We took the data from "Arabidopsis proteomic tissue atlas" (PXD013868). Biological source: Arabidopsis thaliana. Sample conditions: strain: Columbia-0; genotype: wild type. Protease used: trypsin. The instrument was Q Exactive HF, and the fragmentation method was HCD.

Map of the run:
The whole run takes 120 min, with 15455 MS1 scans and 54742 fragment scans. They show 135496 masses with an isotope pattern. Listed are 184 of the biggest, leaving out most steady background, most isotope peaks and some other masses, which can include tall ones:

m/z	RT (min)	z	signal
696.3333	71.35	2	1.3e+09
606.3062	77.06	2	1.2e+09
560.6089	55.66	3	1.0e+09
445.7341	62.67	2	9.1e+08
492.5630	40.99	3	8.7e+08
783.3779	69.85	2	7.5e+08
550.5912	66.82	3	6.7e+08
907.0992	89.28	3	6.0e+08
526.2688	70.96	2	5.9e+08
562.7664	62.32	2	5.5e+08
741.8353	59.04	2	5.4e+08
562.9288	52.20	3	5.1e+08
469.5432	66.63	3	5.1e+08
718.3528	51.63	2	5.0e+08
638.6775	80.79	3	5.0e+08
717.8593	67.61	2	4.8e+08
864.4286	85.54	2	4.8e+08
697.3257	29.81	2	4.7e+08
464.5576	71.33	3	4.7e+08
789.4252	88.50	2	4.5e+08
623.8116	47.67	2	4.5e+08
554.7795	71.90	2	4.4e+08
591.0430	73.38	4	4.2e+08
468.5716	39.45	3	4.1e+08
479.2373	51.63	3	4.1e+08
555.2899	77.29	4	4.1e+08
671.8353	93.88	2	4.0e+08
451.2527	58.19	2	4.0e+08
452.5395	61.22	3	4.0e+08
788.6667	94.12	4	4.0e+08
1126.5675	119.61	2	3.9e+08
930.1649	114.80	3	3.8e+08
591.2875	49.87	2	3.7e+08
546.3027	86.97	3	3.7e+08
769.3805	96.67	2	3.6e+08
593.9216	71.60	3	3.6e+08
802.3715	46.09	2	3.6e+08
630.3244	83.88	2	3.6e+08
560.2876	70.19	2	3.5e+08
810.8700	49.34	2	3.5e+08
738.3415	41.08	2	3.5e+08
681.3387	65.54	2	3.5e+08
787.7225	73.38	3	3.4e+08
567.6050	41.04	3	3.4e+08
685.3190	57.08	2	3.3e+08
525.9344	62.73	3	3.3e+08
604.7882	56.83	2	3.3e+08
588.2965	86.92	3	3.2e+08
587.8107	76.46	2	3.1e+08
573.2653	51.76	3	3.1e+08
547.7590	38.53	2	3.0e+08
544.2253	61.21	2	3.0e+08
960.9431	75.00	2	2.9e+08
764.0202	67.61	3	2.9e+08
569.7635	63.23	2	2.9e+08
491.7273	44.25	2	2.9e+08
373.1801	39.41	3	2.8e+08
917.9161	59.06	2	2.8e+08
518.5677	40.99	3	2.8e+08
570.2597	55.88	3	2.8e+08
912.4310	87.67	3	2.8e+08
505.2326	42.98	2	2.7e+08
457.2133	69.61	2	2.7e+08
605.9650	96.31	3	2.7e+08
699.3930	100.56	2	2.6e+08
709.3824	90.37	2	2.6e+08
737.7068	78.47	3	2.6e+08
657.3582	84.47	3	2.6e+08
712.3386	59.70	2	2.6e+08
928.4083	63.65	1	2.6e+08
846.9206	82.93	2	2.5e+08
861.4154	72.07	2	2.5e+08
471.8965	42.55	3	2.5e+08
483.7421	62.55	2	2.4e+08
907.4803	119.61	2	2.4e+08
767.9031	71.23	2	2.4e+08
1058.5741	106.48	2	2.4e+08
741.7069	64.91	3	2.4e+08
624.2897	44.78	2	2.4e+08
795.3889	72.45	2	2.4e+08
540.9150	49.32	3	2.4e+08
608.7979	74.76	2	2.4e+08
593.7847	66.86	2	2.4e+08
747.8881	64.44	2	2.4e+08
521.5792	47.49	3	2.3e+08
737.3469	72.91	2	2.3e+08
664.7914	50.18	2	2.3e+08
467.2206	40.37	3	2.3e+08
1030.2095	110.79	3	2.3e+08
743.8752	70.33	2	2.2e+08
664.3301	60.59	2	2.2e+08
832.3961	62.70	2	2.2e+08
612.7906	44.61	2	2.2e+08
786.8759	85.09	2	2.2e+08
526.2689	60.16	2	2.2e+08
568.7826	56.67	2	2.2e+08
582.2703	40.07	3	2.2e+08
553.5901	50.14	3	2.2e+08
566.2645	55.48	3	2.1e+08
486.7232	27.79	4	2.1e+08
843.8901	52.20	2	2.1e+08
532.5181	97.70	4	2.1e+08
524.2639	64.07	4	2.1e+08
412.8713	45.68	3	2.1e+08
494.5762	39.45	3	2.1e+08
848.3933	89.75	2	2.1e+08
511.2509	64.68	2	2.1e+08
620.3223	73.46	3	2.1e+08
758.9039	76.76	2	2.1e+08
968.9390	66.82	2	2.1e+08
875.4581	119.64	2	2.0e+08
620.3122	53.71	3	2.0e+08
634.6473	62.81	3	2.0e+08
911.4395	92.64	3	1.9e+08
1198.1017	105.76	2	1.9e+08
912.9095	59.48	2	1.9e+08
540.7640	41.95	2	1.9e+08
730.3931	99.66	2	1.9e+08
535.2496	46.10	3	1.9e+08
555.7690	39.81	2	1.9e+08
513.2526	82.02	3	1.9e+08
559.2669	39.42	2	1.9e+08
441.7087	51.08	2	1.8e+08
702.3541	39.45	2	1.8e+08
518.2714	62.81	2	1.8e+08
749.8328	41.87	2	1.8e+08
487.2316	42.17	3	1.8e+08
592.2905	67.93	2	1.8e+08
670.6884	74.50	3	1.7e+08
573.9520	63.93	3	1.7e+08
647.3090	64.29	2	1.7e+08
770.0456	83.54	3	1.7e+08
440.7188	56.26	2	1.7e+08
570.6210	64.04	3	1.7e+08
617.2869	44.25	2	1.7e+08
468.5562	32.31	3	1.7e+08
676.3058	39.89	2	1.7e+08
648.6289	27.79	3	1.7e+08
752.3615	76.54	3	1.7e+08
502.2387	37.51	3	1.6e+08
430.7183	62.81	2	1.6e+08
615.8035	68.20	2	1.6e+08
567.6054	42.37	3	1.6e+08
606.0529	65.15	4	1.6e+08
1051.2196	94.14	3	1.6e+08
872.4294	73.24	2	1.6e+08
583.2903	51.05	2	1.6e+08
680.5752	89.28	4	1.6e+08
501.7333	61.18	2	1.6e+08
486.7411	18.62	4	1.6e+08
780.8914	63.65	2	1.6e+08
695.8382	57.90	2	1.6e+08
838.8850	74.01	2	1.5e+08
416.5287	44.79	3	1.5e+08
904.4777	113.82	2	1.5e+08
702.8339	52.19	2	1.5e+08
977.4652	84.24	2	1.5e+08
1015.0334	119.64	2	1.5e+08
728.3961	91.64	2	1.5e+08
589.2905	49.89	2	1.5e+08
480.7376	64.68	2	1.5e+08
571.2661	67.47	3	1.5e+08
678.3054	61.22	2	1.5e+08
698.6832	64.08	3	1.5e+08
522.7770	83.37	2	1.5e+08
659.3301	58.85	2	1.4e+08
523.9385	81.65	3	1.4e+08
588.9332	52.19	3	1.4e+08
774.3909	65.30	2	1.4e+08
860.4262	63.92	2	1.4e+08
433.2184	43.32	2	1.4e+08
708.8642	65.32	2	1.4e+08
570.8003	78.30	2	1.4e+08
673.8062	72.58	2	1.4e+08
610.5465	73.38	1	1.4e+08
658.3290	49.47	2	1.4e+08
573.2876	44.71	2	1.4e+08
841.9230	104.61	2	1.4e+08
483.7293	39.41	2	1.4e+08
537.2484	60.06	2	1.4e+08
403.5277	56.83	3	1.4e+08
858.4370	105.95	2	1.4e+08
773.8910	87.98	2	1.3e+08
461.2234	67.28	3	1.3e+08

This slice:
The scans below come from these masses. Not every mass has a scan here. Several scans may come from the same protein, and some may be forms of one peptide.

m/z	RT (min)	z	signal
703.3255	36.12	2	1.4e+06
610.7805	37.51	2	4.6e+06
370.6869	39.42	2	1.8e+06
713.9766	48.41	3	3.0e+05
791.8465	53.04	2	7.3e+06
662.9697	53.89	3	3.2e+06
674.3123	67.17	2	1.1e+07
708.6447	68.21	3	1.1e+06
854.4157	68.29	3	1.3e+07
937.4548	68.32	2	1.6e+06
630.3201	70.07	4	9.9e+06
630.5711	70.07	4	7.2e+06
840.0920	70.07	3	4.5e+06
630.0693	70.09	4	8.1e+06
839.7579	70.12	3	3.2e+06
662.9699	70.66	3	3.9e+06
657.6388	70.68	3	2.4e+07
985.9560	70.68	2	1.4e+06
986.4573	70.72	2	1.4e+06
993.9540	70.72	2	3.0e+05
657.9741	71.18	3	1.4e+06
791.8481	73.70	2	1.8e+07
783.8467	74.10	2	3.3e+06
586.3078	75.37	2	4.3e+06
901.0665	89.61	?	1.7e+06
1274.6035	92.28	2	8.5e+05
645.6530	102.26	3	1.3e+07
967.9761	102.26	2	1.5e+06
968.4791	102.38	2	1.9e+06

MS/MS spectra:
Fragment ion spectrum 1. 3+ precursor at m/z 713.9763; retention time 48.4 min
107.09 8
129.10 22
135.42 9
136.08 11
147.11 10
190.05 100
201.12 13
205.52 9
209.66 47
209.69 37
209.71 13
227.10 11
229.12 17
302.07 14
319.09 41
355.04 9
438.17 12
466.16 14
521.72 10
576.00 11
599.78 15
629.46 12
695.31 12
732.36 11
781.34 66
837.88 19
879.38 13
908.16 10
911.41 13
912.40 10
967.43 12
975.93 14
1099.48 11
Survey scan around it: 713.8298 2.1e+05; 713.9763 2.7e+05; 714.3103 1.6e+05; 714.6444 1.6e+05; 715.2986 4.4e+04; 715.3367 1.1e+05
Fragment ions:
147.11  y1
695.31  y12++
781.34  y14++
837.88  y15++
911.41  y16++
975.93  y17++
190.05  b1
319.09  b2
466.16  b3
129.10  y1-H2O
967.43  y17-NH3++
438.17  a3
Possible identities:
1) [Acetyl]-M[Oxidation]EFLGDSQNHDSSETEKK (confidence 90%)
From: Homeobox-leucine zipper protein HDG12 (HDG12, Q9LMT8)

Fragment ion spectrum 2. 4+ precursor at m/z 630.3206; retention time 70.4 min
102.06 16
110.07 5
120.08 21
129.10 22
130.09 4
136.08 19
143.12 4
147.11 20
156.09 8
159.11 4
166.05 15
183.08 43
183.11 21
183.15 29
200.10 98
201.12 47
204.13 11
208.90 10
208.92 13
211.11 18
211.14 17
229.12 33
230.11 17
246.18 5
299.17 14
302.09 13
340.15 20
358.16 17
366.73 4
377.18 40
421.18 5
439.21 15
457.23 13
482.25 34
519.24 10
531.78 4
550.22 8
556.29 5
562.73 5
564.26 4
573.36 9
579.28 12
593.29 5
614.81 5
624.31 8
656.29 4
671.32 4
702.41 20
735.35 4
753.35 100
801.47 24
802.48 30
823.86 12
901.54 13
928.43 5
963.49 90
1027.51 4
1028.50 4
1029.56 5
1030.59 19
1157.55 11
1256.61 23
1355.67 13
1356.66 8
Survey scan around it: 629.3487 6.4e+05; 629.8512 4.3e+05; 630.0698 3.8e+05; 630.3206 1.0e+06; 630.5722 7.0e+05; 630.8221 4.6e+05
Fragment ions:
147.11  y1
204.13  y2
519.24  y5
753.35  y7
377.18  y7++
963.49  y9
482.25  y9++
531.78  y10++
200.10  b2
299.17  b3
564.26  b10++
129.10  y1-H2O
130.09  y1-NH3
183.08  b2-NH3
183.11  internal VT-H2O
183.15  internal PI-CO
201.12  internal VT
211.11  internal VE-H2O
211.14  internal PI
229.12  internal VE
230.11  internal TGA
340.15  internal VEE-H2O
358.16  internal VEE
421.18  internal PHAD
550.22  internal PHADE
102.06  imm. E
110.07  imm. H
Possible identities:
1) AQVEEDLREGVTGAVPIPHADEGK picked at isotope +1 (confidence 90%)
From: Probable bifunctional methylthioribulose-1-phosphate dehydratase/enolase-phosphatase E1 (At5g53850, Q9FN41)

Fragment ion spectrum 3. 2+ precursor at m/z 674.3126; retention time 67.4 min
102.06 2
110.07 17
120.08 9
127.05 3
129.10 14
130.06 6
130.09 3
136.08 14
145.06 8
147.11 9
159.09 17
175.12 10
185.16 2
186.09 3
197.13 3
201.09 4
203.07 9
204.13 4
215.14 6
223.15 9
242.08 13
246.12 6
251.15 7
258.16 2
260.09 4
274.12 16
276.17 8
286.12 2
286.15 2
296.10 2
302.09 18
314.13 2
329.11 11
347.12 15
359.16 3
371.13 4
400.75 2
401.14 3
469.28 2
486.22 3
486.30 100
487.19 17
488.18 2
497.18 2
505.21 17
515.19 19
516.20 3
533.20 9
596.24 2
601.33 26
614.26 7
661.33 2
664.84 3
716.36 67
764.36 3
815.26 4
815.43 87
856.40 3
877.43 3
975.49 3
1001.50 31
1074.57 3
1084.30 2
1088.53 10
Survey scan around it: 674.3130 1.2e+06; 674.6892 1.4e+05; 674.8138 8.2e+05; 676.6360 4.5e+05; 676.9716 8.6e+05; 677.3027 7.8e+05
Fragment ions:
175.12  y1
276.17  y2
486.30  y4
601.33  y5
716.36  y6
815.43  y7
1001.50  y8
1088.53  y9
145.06  b2
260.09  b3
347.12  b4
533.20  b5
469.28  y4-NH3
127.05  b2-H2O
242.08  b3-H2O
329.11  b4-H2O
515.19  b5-H2O
614.26  b6-H2O
505.21  a5
197.13  internal IT-H2O
203.07  internal SD
215.14  internal IT
246.12  internal SW-CO
274.12  internal SW
159.09  imm. W
Possible identities:
1) GSDSWVDDPITR (confidence 99%)
From: hypothetical protein (AT9943_LOCUS7250, A0A7G2E9S6)

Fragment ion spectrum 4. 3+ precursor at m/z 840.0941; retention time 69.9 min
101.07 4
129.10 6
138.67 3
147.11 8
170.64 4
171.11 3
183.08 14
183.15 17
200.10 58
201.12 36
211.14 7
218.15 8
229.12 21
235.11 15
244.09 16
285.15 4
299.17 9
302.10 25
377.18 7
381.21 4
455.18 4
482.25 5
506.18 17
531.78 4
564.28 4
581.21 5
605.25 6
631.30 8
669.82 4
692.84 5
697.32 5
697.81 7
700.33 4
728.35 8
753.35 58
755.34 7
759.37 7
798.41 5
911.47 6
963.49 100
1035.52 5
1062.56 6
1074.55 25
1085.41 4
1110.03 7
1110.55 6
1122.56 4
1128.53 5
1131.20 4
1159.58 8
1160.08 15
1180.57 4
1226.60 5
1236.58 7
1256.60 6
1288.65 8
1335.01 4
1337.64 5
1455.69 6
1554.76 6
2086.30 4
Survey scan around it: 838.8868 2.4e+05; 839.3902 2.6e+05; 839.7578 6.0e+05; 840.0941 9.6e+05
Fragment ions:
147.11  y1
753.35  y7
377.18  y7++
963.49  y9
482.25  y9++
1062.56  y10
531.78  y10++
1110.03  y21++
1159.58  y22++
200.10  b2
299.17  b3
1226.60  b11
692.84  b13++
1455.69  b14
728.35  b14++
1554.76  b15
1035.52  b20++
129.10  y1-H2O
183.08  b2-NH3
171.11  internal AV
183.15  internal PI-CO
201.12  internal VT
211.14  internal PI
229.12  internal VE
101.07  imm. Q
1160.08  y22++ M+1
Possible identities:
1) AQVEEDLREGVTGAVPIPHADEGK picked at isotope +1 (confidence 90%)
From: Probable bifunctional methylthioribulose-1-phosphate dehydratase/enolase-phosphatase E1 (At5g53850, Q9FN41)

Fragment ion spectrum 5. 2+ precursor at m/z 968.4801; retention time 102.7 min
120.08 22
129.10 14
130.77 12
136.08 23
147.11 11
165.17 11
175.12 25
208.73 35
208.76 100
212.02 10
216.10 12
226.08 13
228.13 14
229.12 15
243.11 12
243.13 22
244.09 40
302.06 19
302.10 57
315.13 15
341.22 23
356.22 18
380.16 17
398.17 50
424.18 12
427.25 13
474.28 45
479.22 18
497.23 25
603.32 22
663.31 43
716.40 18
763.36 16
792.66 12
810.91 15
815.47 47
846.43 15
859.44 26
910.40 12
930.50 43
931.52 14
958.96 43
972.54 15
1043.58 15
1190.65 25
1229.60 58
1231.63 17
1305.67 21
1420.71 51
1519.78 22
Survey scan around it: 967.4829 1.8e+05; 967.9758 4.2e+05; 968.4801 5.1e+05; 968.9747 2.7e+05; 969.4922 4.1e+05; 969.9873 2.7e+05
Fragment ions:
147.11  y1
474.28  y4
603.32  y5
716.40  y6
815.47  y7
930.50  y8
1043.58  y9
1190.65  y10
1305.67  y11
1420.71  y12
1519.78  y13
810.91  y14++
846.43  y15++
244.09  b2
315.13  b3
129.10  y1-H2O
226.08  b2-H2O
398.17  b4-H2O
497.23  b5-H2O
216.10  a2
958.96  precursor-H2O++
229.12  internal ID
243.13  internal IE
120.08  imm. F
Possible identities:
1) ENATVDDFIDVIEGNRK picked at isotope +1 (confidence 99%)
From: Developmentally-regulated G-protein 1 (DRG1, Q9LQK0)

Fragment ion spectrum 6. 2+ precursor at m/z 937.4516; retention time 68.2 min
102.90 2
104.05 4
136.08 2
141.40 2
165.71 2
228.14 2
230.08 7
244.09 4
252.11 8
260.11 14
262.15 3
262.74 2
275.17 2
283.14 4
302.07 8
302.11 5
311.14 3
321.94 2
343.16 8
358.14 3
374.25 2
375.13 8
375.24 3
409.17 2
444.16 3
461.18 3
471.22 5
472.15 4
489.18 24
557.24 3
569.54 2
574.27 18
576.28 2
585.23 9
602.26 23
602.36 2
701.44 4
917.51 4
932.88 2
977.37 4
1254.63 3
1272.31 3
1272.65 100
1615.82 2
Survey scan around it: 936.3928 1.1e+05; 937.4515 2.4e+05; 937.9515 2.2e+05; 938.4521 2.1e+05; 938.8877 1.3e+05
Fragment ions:
262.15  y2
375.24  y3
602.36  y5
701.44  y6
917.51  y8
1272.65  y11
260.11  b2
375.13  b3
489.18  b4
602.26  b5
1254.63  y11-H2O
472.15  b4-NH3
585.23  b5-NH3
574.27  a5
228.14  internal NI
230.08  internal DN
244.09  internal QD
343.16  internal DNI
358.14  internal QDN
471.22  internal QDNI
104.05  imm. M
Possible identities:
1) MQDNIPEETDVQVISR (confidence 99%)
From: SMP-LTD domain-containing protein (At1g73200, A0A5S9WTY4)

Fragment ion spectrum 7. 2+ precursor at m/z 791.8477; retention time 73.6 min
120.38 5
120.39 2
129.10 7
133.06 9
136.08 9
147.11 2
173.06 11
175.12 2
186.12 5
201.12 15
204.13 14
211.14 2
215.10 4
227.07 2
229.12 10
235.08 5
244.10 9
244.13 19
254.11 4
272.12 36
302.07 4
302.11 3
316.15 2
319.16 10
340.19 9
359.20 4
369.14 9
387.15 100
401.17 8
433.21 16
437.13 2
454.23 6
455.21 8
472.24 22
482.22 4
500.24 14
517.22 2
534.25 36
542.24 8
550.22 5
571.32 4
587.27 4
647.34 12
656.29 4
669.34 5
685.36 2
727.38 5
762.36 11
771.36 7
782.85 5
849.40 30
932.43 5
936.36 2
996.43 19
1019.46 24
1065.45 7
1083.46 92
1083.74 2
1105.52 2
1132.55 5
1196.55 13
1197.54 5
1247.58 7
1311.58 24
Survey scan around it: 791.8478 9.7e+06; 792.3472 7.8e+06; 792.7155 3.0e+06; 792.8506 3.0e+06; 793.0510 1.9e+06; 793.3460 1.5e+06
Fragment ions:
147.11  y1
204.13  y2
319.16  y3
433.21  y4
534.25  y5
647.34  y6
762.36  y7
849.40  y8
996.43  y9
1083.46  y10
542.24  y10++
1196.55  y11
1311.58  y12
656.29  y12++
173.06  b2
272.12  b3
387.15  b4
500.24  b5
587.27  b6
936.36  b9
129.10  y1-H2O
186.12  y2-H2O
517.22  y5-NH3
932.43  y9-CH4SO
1019.46  y10-CH4SO
1065.45  y10-H2O
1132.55  y11-CH4SO
1247.58  y12-CH4SO
254.11  b3-H2O
369.14  b4-H2O
482.22  b5-H2O
244.13  a3
472.24  a5
782.85  precursor-H2O++
201.12  internal IS
215.10  internal VD
229.12  internal DI
235.08  internal SM[Oxidation]
316.15  internal DIS
437.13  internal SM[Oxidation]SD
Possible identities:
1) DGVDISM[Oxidation]SDITNDGK (confidence 99%)
From: Dem-like protein (At4g33400, Q9SZB7)

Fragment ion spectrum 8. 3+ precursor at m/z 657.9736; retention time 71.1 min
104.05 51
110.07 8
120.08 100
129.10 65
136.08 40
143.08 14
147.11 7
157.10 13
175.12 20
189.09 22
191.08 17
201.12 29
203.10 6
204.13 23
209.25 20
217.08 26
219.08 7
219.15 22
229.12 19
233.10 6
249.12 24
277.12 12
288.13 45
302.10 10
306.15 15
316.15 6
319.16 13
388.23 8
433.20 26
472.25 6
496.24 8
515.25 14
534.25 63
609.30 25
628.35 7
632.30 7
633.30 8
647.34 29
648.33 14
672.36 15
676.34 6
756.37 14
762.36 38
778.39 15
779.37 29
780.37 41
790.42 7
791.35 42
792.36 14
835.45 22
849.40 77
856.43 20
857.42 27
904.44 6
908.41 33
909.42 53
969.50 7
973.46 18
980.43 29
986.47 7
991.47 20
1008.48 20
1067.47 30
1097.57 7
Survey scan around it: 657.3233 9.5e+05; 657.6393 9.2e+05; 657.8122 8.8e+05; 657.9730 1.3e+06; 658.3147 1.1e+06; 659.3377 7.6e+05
Fragment ions:
147.11  y1
204.13  y2
319.16  y3
433.20  y4
534.25  y5
647.34  y6
762.36  y7
849.40  y8
980.43  y9
1067.47  y10
277.12  b2
676.34  b6
791.35  b7
904.44  b8
991.47  b9
496.24  b9++
129.10  y1-H2O
973.46  b9-H2O
249.12  a2
648.33  a6
157.10  internal GV
191.08  internal SM-CO
201.12  internal IS
219.08  internal SM
229.12  internal DI
316.15  internal DIS
104.05  imm. M
120.08  imm. F
Possible identities:
1) FEKDGVDISMSDITNDGK picked at isotope +1 (confidence 99%)
From: Dem-like protein (At4g33400, Q9SZB7)

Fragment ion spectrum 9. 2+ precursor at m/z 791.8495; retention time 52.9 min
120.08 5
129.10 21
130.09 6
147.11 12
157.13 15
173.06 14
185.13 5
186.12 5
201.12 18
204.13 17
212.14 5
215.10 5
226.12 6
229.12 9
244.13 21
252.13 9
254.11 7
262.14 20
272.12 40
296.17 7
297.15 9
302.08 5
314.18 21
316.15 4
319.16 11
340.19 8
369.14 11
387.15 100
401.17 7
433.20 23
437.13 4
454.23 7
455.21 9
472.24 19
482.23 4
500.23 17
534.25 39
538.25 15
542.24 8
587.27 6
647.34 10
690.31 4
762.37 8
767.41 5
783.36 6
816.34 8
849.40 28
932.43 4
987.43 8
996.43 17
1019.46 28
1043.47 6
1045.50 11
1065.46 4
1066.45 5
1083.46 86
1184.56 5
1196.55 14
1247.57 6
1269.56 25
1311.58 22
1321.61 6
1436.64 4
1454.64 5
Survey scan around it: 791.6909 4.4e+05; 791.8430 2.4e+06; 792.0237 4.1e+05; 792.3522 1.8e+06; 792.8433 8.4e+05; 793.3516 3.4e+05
Same precursor as scan 7, but 21 min earlier. Shared peaks include scan 7's y6, y7, y8, y9, y10, y10++, y11 and y12.
Fragment ions:
147.11  y1
204.13  y2
319.16  y3
433.20  y4
534.25  y5
647.34  y6
762.37  y7
849.40  y8
996.43  y9
1083.46  y10
542.24  y10++
1196.55  y11
1311.58  y12
173.06  b2
272.12  b3
387.15  b4
500.23  b5
587.27  b6
129.10  y1-H2O
130.09  y1-NH3
932.43  y9-CH4SO
1019.46  y10-CH4SO
1065.46  y10-H2O
1247.57  y12-CH4SO
254.11  b3-H2O
369.14  b4-H2O
482.23  b5-H2O
244.13  a3
472.24  a5
201.12  internal IS
215.10  internal VD
229.12  internal DI
316.15  internal DIS
437.13  internal SM[Oxidation]SD
Possible identities:
1) DGVDISM[Oxidation]SDITNDGK (confidence 99%)
From: Dem-like protein (At4g33400, Q9SZB7)
Probably mixed in: KGQPEGAVYDFEDK (2+), giving b2 186.12, y2 262.14, b3 314.18, y4 538.25, b8 767.41, y6 816.34, y9 1043.47, b10 1045.50, y11 1269.56, b12 1321.61, b13 1436.64, y13 1454.64

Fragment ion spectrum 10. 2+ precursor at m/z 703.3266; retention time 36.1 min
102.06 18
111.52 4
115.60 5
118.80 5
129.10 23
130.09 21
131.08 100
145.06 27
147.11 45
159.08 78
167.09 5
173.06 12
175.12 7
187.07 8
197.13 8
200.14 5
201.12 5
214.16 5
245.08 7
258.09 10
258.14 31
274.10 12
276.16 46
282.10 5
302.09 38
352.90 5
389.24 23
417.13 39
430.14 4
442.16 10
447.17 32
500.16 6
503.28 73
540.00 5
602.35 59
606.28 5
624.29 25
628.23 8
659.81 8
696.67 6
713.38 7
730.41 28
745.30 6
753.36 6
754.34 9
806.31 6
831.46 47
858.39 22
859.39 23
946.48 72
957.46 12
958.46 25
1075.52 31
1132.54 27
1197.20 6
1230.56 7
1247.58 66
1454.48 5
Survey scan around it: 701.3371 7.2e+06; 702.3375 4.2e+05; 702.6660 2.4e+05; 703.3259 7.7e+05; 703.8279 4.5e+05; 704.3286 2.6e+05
Fragment ions:
147.11  y1
276.16  y2
389.24  y3
503.28  y4
602.35  y5
730.41  y6
831.46  y7
946.48  y8
1075.52  y9
1132.54  y10
1247.58  y11
624.29  y11++
659.81  y12++
159.08  b2
274.10  b3
129.10  y1-H2O
130.09  y1-NH3
258.14  y2-H2O
713.38  y6-NH3
1230.56  y11-NH3
442.16  b5-H2O
131.08  a2
145.06  internal N[Deamidated]G-CO
173.06  internal N[Deamidated]G
187.07  internal AN[Deamidated]
245.08  internal ED
417.13  internal N[Deamidated]GED
102.06  imm. E
Possible identities:
1) SAN[Deamidated]GEDTQVNIEK (confidence 99%)
From: hypothetical protein (AT9943_LOCUS7250, A0A7G2E9S6)

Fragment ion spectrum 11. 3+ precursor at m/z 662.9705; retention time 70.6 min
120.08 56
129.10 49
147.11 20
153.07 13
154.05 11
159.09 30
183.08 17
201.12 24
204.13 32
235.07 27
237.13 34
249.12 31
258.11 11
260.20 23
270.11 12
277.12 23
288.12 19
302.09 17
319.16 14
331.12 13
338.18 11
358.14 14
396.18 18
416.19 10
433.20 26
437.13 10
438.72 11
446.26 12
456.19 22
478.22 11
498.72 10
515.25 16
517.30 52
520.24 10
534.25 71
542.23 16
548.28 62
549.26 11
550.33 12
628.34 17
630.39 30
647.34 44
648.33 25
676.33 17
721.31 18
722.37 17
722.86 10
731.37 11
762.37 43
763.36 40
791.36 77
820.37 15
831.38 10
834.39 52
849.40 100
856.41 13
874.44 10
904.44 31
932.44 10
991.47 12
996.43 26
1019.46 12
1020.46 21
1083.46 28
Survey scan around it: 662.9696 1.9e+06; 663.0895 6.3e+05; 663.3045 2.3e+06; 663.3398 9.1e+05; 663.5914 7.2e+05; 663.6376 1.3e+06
Relative to scan 9, the neutral mass is about 404.21 Da heavier. Recurring here: scan 9's y4, y5, y6, y7, y8, y9, y10 and y10++. Moved by the same mass: scan 9's b3 to 676.33 (b6 here), b4 to 791.36 (b7 here), b5 to 904.44 (b8 here), b6 to 991.47 (b9 here).
Fragment ions:
147.11  y1
204.13  y2
319.16  y3
433.20  y4
534.25  y5
647.34  y6
762.37  y7
849.40  y8
996.43  y9
498.72  y9++
1083.46  y10
542.23  y10++
277.12  b2
520.24  b4
676.33  b6
791.36  b7
396.18  b7++
904.44  b8
991.47  b9
129.10  y1-H2O
831.38  y8-H2O
932.44  y9-CH4SO
1019.46  y10-CH4SO
249.12  a2
648.33  a6
201.12  internal IS
235.07  internal SM[Oxidation]
331.12  internal TND
437.13  internal SM[Oxidation]SD
120.08  imm. F
Possible identities:
1) FEKDGVDISM[Oxidation]SDITNDGK (confidence 99%)
From: Dem-like protein (At4g33400, Q9SZB7)
Probably mixed in: VHTVLISTQHDETVTNDEIAADLK (4+), giving b2 237.13, y2 260.20, b3 338.18, y4 446.26, y5 517.30, b5 550.33, y6 630.39

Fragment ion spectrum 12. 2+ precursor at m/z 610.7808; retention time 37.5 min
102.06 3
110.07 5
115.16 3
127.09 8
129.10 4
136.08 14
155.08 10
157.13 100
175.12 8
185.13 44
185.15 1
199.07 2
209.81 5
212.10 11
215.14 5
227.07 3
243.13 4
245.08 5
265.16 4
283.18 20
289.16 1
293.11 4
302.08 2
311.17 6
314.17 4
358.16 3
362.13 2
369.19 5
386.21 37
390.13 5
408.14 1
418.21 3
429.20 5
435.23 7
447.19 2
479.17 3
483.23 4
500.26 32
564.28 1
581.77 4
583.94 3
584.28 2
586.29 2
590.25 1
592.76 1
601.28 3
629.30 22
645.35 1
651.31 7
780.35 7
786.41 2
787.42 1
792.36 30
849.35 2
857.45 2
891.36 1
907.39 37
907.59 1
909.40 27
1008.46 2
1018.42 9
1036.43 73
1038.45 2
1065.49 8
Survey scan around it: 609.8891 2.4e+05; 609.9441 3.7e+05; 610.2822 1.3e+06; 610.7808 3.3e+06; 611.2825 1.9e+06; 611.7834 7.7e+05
Fragment ions:
175.12  y1
289.16  y2
386.21  y3
500.26  y4
629.30  y5
792.36  y6
907.39  y7
1036.43  y8
185.13  b2
314.17  b3
429.20  b4
369.19  y3-NH3
483.23  y4-NH3
1018.42  y8-H2O
157.13  a2
215.14  internal IE-CO
227.07  internal ED-H2O
243.13  internal IE
245.08  internal ED
293.11  internal YE
358.16  internal IED
390.13  internal EDY-H2O
408.14  internal EDY
102.06  imm. E
136.08  imm. Y
Possible identities:
1) AIEDYENPNR (confidence 99%)
From: hypothetical protein (At5g46710, A0A178UMA4)
Probably mixed in: GPGVEESEPYR (2+), giving b2 155.08, b3 212.10, b4 311.17, y3 435.23, y4 564.28, y5 651.31, y6 780.35, y7 909.40, y8 1008.46, y9 1065.49

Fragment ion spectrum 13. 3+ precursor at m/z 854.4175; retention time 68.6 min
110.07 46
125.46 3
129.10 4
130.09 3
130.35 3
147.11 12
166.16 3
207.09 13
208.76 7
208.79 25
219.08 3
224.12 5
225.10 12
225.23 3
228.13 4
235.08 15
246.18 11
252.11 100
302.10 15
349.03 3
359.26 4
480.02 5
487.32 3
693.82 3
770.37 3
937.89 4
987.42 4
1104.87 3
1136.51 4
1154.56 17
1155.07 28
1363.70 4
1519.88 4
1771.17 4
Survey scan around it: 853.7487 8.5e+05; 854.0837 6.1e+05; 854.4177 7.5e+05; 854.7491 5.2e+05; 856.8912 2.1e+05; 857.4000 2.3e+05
Fragment ions:
147.11  y1
246.18  y2
359.26  y3
487.32  y4
1154.56  y20++
252.11  b2
693.82  b12++
937.89  b16++
987.42  b17++
129.10  y1-H2O
130.09  y1-NH3
235.08  b2-NH3
224.12  a2
228.13  internal VQ
110.07  imm. H
1155.07  y20++ M+1
Possible identities:
1) HNPQNC[Carbamidomethyl]GLSQHLEDEDVVQIVK picked at isotope +2 (confidence 90%)
From: Developmentally-regulated G-protein 1 (DRG1, Q9LQK0)

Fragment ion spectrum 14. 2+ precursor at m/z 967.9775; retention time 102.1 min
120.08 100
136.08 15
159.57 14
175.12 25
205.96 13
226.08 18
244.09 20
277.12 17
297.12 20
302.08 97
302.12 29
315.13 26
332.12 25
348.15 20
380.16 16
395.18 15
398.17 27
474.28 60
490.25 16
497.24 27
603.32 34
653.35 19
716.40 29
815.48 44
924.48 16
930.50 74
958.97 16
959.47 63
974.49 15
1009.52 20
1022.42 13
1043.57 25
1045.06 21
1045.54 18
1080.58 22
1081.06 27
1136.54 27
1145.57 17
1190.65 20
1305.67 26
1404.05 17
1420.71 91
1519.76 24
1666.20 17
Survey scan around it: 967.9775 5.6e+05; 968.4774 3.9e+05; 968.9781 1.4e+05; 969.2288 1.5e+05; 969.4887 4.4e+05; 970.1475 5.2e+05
Fragment ions:
474.28  y4
603.32  y5
716.40  y6
815.48  y7
930.50  y8
1043.57  y9
1190.65  y10
1305.67  y11
653.35  y11++
1420.71  y12
1519.76  y13
244.09  b2
315.13  b3
226.08  b2-H2O
297.12  b3-H2O
398.17  b4-H2O
497.24  b5-H2O
958.97  precursor-H2O++
959.47  precursor-NH3++
120.08  imm. F
Possible identities:
1) ENATVDDFIDVIEGNRK (confidence 99%)
From: Developmentally-regulated G-protein 1 (DRG1, Q9LQK0)

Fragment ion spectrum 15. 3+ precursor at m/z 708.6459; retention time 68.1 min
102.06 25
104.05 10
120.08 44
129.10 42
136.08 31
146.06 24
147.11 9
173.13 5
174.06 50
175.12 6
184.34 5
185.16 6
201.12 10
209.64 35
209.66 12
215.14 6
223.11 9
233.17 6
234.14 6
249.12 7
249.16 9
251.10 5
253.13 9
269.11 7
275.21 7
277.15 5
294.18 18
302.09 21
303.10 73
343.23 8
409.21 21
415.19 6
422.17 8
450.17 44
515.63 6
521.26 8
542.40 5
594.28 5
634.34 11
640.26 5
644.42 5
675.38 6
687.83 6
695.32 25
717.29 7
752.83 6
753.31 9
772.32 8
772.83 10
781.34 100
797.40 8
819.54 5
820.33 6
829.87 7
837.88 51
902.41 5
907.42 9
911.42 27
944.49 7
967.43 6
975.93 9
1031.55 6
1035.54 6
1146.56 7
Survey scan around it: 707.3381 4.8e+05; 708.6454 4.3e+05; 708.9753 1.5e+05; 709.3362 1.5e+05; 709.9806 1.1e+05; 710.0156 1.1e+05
Relative to scan 1, this peptide measures about 15.99 Da lighter. The peaks in common include scan 1's y1, y12++, y14++, y15++, y16++ and y17++. Moved by the same mass: scan 1's b1 to 174.06, b2 to 303.10, b3 to 450.17.
Fragment ions:
147.11  y1
275.21  y2
634.34  y5
695.32  y12++
752.83  y13++
781.34  y14++
837.88  y15++
911.42  y16++
975.93  y17++
174.06  b1
303.10  b2
450.17  b3
129.10  y1-H2O
772.83  y14-NH3++
902.41  y16-H2O++
717.29  b6-H2O
146.06  a1
422.17  a3
102.06  imm. E
104.05  imm. M
120.08  imm. F
Possible identities:
1) [Acetyl]-MEFLGDSQNHDSSETEKK (confidence 99%)
From: Homeobox-leucine zipper protein HDG12 (HDG12, Q9LMT8)

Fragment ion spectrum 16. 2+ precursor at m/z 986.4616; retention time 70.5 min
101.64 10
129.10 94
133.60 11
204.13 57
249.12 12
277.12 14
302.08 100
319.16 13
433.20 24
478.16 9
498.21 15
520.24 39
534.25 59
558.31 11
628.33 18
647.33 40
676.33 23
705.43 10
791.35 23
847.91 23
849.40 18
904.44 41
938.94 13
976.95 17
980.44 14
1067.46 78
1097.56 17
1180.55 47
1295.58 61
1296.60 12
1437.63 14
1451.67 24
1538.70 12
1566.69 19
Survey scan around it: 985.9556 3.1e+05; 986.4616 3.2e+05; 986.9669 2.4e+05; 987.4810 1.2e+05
Fragment ions:
204.13  y2
319.16  y3
433.20  y4
534.25  y5
647.33  y6
849.40  y8
980.44  y9
1067.46  y10
1180.55  y11
1295.58  y12
1451.67  y14
1566.69  y15
847.91  y16++
277.12  b2
520.24  b4
676.33  b6
791.35  b7
904.44  b8
1538.70  b14
129.10  y1-H2O
249.12  a2
976.95  precursor-H2O++
Possible identities:
1) FEKDGVDISMSDITNDGK picked at isotope +1 (confidence 99%)
From: Dem-like protein (At4g33400, Q9SZB7)

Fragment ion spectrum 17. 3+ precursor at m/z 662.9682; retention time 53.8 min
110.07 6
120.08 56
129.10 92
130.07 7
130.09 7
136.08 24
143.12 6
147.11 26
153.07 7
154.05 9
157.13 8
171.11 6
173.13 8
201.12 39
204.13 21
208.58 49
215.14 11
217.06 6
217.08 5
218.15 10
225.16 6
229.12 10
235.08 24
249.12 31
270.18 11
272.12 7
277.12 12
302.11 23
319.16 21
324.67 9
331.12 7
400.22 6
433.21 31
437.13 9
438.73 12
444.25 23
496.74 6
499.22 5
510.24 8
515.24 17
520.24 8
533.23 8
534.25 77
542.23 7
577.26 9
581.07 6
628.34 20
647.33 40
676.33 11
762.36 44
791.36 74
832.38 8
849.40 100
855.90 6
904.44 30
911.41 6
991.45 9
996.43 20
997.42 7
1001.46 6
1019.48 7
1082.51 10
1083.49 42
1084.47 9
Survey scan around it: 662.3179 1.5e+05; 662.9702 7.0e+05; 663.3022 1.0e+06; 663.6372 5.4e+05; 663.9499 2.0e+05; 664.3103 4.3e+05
Same precursor as scan 11, but 17 min earlier. The peaks in common include scan 11's y3, y4, y5, y6, y7, y8, y9 and y10++.
Fragment ions:
147.11  y1
204.13  y2
319.16  y3
433.21  y4
534.25  y5
647.33  y6
762.36  y7
849.40  y8
996.43  y9
542.23  y10++
855.90  y16++
277.12  b2
520.24  b4
577.26  b5
676.33  b6
791.36  b7
904.44  b8
129.10  y1-H2O
130.09  y1-NH3
832.38  y8-NH3
510.24  y10-CH4SO++
533.23  y10-H2O++
911.41  y17-H2O++
249.12  a2
173.13  internal IS-CO
201.12  internal IS
215.14  internal IT
217.06  internal SM[Oxidation]-H2O
229.12  internal DI
235.08  internal SM[Oxidation]
272.12  internal DGV
400.22  internal KDGV
437.13  internal SM[Oxidation]SD
120.08  imm. F
Possible identities:
1) FEKDGVDISM[Oxidation]SDITNDGK (confidence 99%)
From: Dem-like protein (At4g33400, Q9SZB7)

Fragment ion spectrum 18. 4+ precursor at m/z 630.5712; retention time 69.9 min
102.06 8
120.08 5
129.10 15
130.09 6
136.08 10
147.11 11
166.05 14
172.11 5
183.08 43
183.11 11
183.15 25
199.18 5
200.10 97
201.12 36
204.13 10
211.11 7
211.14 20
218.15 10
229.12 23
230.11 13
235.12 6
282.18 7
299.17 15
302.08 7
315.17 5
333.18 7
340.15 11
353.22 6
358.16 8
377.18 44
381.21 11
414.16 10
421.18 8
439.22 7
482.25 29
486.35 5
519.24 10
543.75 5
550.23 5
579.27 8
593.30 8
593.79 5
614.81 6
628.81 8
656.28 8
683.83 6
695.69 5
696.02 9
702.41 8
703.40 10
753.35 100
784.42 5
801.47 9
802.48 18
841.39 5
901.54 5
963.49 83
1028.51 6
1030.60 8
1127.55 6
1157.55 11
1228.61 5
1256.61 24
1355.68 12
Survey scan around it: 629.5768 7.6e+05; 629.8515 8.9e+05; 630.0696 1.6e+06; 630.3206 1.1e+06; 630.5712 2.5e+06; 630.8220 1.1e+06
Fragment ions:
147.11  y1
204.13  y2
333.18  y3
519.24  y5
753.35  y7
377.18  y7++
963.49  y9
482.25  y9++
200.10  b2
299.17  b3
129.10  y1-H2O
130.09  y1-NH3
315.17  y3-H2O
183.08  b2-NH3
683.83  b13-H2O++
172.11  a2
183.11  internal VT-H2O
183.15  internal PI-CO
201.12  internal VT
211.11  internal VE-H2O
211.14  internal PI
229.12  internal VE
230.11  internal TGA
235.12  internal PH
340.15  internal VEE-H2O
358.16  internal VEE
421.18  internal PHAD
550.23  internal PHADE
102.06  imm. E
Possible identities:
1) AQVEEDLREGVTGAVPIPHADEGK picked at isotope +2 (confidence 90%)
From: Probable bifunctional methylthioribulose-1-phosphate dehydratase/enolase-phosphatase E1 (At5g53850, Q9FN41)

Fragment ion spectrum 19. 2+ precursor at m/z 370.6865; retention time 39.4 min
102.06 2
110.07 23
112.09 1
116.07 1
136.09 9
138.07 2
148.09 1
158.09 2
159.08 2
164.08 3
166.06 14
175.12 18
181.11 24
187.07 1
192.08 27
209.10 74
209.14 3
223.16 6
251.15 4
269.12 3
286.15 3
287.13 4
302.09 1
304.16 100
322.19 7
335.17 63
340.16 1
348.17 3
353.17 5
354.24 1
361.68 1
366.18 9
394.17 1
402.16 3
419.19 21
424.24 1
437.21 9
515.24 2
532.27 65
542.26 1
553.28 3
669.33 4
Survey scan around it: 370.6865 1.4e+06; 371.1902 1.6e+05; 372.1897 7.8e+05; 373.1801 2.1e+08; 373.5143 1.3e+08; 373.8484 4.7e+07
Fragment ions:
532.27  y5
209.10  b2
515.24  y5-NH3
181.11  a2
361.68  precursor-H2O++
110.07  imm. H
Possible identities:
1) HASNPSK (confidence 35%)
2) AHSNPSK (confidence 5%)
The peaks leave doubt about the order of one residue pair.
From: Putative RING-H2 finger protein ATL21B (ATL21B, P0CH02), if the peptide is right

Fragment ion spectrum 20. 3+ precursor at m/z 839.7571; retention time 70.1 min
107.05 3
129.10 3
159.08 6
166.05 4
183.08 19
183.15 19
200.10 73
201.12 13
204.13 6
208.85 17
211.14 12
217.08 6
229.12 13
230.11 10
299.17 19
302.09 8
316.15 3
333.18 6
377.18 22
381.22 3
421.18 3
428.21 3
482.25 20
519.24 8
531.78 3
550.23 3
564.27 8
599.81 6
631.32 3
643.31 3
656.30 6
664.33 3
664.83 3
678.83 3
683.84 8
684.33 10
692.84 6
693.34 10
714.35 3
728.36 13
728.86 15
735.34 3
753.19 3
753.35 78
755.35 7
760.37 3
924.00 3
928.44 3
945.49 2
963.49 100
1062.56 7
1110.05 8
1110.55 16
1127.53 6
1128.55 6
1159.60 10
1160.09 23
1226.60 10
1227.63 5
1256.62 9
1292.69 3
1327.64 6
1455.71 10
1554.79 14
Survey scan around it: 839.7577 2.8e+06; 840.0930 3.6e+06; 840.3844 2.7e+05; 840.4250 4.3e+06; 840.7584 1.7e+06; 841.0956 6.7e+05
Fragment ions:
204.13  y2
333.18  y3
519.24  y5
656.30  y6
753.35  y7
377.18  y7++
963.49  y9
482.25  y9++
1062.56  y10
531.78  y10++
1110.05  y21++
1159.60  y22++
200.10  b2
299.17  b3
428.21  b4
1127.53  b10
564.27  b10++
1226.60  b11
1327.64  b12
664.33  b12++
692.84  b13++
1455.71  b14
728.36  b14++
1554.79  b15
129.10  y1-H2O
316.15  y3-NH3
735.34  y7-H2O
945.49  y9-H2O
183.08  b2-NH3
683.84  b13-H2O++
684.33  b13-NH3++
159.08  internal TG
183.15  internal PI-CO
201.12  internal VT
211.14  internal PI
229.12  internal VE
230.11  internal TGA
421.18  internal PHAD
550.23  internal PHADE
631.32  internal PIPHAD
664.83  b12++ M+1
693.34  b13++ M+1
728.86  b14++ M+1
1110.55  y21++ M+1
1160.09  y22++ M+1
Possible identities:
1) AQVEEDLREGVTGAVPIPHADEGK (confidence 99%)
From: Probable bifunctional methylthioribulose-1-phosphate dehydratase/enolase-phosphatase E1 (At5g53850, Q9FN41)

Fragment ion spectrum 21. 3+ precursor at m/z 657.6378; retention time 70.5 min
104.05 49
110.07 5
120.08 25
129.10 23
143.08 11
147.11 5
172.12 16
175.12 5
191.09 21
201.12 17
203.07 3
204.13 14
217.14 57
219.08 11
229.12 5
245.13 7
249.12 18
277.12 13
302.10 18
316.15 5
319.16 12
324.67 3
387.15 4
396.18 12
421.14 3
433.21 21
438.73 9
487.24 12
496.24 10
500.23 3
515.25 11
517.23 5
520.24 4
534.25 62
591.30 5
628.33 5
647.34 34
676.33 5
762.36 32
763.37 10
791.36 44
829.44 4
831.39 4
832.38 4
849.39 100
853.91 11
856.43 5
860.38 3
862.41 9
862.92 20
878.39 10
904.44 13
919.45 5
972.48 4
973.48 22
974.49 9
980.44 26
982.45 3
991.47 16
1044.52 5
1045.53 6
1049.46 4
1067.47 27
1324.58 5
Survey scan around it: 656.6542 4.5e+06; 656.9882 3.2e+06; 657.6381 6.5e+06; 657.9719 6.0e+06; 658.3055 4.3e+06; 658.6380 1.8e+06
Against scan 17, the neutral mass is about 15.99 Da lighter. The peaks in common include scan 17's y1, y2, y3, y4, y5, y6, y7 and y8. Shifted by that mass: that scan's y9 to 980.44.
Fragment ions:
147.11  y1
204.13  y2
319.16  y3
433.21  y4
534.25  y5
647.34  y6
762.36  y7
849.39  y8
980.44  y9
1067.47  y10
277.12  b2
520.24  b4
676.33  b6
791.36  b7
396.18  b7++
904.44  b8
991.47  b9
496.24  b9++
1324.58  b12
129.10  y1-H2O
517.23  y5-NH3
831.39  y8-H2O
832.38  y8-NH3
1049.46  y10-H2O
973.48  b9-H2O
487.24  b9-H2O++
249.12  a2
191.09  internal SM-CO
201.12  internal IS
203.07  internal SD
219.08  internal SM
229.12  internal DI
316.15  internal DIS
387.15  internal DGVD
421.14  internal SMSD
104.05  imm. M
120.08  imm. F
Possible identities:
1) FEKDGVDISMSDITNDGK (confidence 99%)
From: Dem-like protein (At4g33400, Q9SZB7)

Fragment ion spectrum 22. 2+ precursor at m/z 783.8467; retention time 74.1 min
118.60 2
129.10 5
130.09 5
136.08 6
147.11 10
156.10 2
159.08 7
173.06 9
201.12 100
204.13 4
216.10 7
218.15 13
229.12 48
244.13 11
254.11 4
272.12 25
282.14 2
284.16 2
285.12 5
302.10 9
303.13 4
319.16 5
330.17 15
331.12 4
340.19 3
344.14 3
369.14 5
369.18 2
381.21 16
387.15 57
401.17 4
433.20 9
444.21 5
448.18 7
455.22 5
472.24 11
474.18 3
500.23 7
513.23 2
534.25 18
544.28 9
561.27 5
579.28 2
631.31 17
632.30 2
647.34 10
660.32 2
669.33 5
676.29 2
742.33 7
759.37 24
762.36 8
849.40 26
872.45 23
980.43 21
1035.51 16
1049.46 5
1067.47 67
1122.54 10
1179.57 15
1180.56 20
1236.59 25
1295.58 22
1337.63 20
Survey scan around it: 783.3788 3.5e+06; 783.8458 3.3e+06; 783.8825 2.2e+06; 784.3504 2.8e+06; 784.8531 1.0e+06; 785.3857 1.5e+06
Against scan 7, the neutral mass is about 16.00 Da lighter. Recurring here: scan 7's y1, y2, y3, y4, y5, y6, y7 and y8. Shifted by that mass: that scan's y9 to 980.43, y10 to 1067.47, y11 to 1180.56, y12 to 1295.58.
Fragment ions:
147.11  y1
204.13  y2
319.16  y3
433.20  y4
534.25  y5
647.34  y6
762.36  y7
849.40  y8
980.43  y9
1067.47  y10
1180.56  y11
1295.58  y12
173.06  b2
272.12  b3
387.15  b4
500.23  b5
129.10  y1-H2O
130.09  y1-NH3
1049.46  y10-H2O
254.11  b3-H2O
369.14  b4-H2O
244.13  a3
472.24  a5
201.12  internal IS
216.10  internal TN
331.12  internal TND
Possible identities:
1) DGVDISMSDITNDGK (confidence 90%)
From: Dem-like protein (At4g33400, Q9SZB7)
Probably mixed in: DITGGSYIQSYYAK (2+), giving y2 218.15, b2 229.12, b3 330.17, y3 381.21, b5 444.21, y4 544.28, y5 631.31, y6 759.37, y7 872.45, y8 1035.51, y10 1179.57, y11 1236.59, y12 1337.63

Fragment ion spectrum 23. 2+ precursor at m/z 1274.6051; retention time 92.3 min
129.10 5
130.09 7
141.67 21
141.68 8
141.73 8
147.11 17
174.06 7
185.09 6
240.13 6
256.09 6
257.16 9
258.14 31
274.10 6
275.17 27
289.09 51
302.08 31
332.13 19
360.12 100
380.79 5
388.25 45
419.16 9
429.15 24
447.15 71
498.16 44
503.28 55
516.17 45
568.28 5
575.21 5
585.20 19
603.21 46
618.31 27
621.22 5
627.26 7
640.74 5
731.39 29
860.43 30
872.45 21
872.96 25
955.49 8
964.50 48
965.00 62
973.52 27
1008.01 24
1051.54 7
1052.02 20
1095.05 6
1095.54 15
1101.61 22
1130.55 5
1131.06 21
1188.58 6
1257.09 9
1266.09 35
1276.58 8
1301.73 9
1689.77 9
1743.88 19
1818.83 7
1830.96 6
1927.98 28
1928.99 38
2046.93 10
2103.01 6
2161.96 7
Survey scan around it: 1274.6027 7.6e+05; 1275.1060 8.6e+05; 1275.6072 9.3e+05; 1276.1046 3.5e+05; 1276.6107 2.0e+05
Fragment ions:
147.11  y1
275.17  y2
388.25  y3
503.28  y4
618.31  y5
731.39  y6
860.43  y7
973.52  y8
1101.61  y9
1301.73  y11
1743.88  y15
872.45  y15++
1927.98  y17
964.50  y17++
1008.01  y18++
1051.54  y19++
1095.05  y20++
1130.55  y21++
174.06  b1
289.09  b2
360.12  b3
447.15  b4
621.22  b6
129.10  y1-H2O
130.09  y1-NH3
257.16  y2-H2O
258.14  y2-NH3
955.49  y17-H2O++
429.15  b4-H2O
516.17  b5-H2O
603.21  b6-H2O
332.13  a3
419.16  a4
1266.09  precursor-NH3++
185.09  internal SP
256.09  internal DAS-H2O
274.10  internal DAS
627.26  internal PSPSEE
965.00  y17++ M+1
1928.99  y17 M+1
Possible identities:
1) [Acetyl]-MDASSSPSPSEESLKLELDDLQK (confidence 99%)
From: E3 ubiquitin-protein ligase AIP2 (AIP2, Q8RXD3)

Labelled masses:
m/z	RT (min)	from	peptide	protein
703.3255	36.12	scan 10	SAN[Deamidated]GEDTQVNIEK	hypothetical protein (A0A7G2E9S6)
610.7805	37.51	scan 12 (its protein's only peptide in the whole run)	AIEDYENPNR	hypothetical protein (A0A178UMA4) (rests on one peptide)
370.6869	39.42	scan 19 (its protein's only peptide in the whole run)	HASNPSK (only a guess)	ATL21B, if the peptide is right (rests on one peptide)
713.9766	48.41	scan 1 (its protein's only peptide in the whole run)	[Acetyl]-M[Oxidation]EFLGDSQNHDSSETEKK	HDG12 (rests on one peptide)
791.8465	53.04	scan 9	DGVDISM[Oxidation]SDITNDGK	Dem-like protein (Q9SZB7)
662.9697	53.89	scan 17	FEKDGVDISM[Oxidation]SDITNDGK	Dem-like protein (Q9SZB7)
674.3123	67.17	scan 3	GSDSWVDDPITR	hypothetical protein (A0A7G2E9S6)
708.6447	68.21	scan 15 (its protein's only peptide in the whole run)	[Acetyl]-MEFLGDSQNHDSSETEKK	HDG12 (rests on one peptide)
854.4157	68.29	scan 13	HNPQNC[Carbamidomethyl]GLSQHLEDEDVVQIVK picked at isotope +2	DRG1
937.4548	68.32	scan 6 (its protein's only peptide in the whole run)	MQDNIPEETDVQVISR	SMP-LTD domain-containing protein (A0A5S9WTY4) (rests on one peptide)
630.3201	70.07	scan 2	AQVEEDLREGVTGAVPIPHADEGK picked at isotope +1	At5g53850
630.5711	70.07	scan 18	AQVEEDLREGVTGAVPIPHADEGK picked at isotope +2	At5g53850
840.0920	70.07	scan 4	AQVEEDLREGVTGAVPIPHADEGK picked at isotope +1	At5g53850
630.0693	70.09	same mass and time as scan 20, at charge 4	AQVEEDLREGVTGAVPIPHADEGK	At5g53850
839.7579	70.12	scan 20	AQVEEDLREGVTGAVPIPHADEGK	At5g53850
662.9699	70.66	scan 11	FEKDGVDISM[Oxidation]SDITNDGK	Dem-like protein (Q9SZB7)
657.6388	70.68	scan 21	FEKDGVDISMSDITNDGK	Dem-like protein (Q9SZB7)
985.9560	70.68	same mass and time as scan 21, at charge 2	FEKDGVDISMSDITNDGK	Dem-like protein (Q9SZB7)
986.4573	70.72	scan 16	FEKDGVDISMSDITNDGK picked at isotope +1	Dem-like protein (Q9SZB7)
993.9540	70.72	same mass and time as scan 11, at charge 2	FEKDGVDISM[Oxidation]SDITNDGK	Dem-like protein (Q9SZB7)
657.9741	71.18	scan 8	FEKDGVDISMSDITNDGK picked at isotope +1	Dem-like protein (Q9SZB7)
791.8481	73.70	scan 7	DGVDISM[Oxidation]SDITNDGK	Dem-like protein (Q9SZB7)
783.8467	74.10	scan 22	DGVDISMSDITNDGK	Dem-like protein (Q9SZB7)
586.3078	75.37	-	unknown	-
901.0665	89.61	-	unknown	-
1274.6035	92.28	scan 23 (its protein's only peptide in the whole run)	[Acetyl]-MDASSSPSPSEESLKLELDDLQK	AIP2 (rests on one peptide)
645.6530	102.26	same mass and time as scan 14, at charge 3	ENATVDDFIDVIEGNRK	DRG1
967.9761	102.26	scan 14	ENATVDDFIDVIEGNRK	DRG1
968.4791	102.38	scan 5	ENATVDDFIDVIEGNRK picked at isotope +1	DRG1

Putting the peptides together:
- Scans 3 and 10: 2 peptides of hypothetical protein (AT9943_LOCUS7250, A0A7G2E9S6). These scans cover residues 400-412 and 636-647 of its 1166 residues.
- Scans 5, 13 and 14: 2 peptides of Developmentally-regulated G-protein 1 (DRG1, Q9LQK0). These scans cover residues 221-237 and 345-366 of its 399 residues.
- Scans 7, 8, 9, 11, 16, 17, 21 and 22: 2 peptides of Dem-like protein (At4g33400, Q9SZB7). These scans cover residues 362-379 of its 645 residues.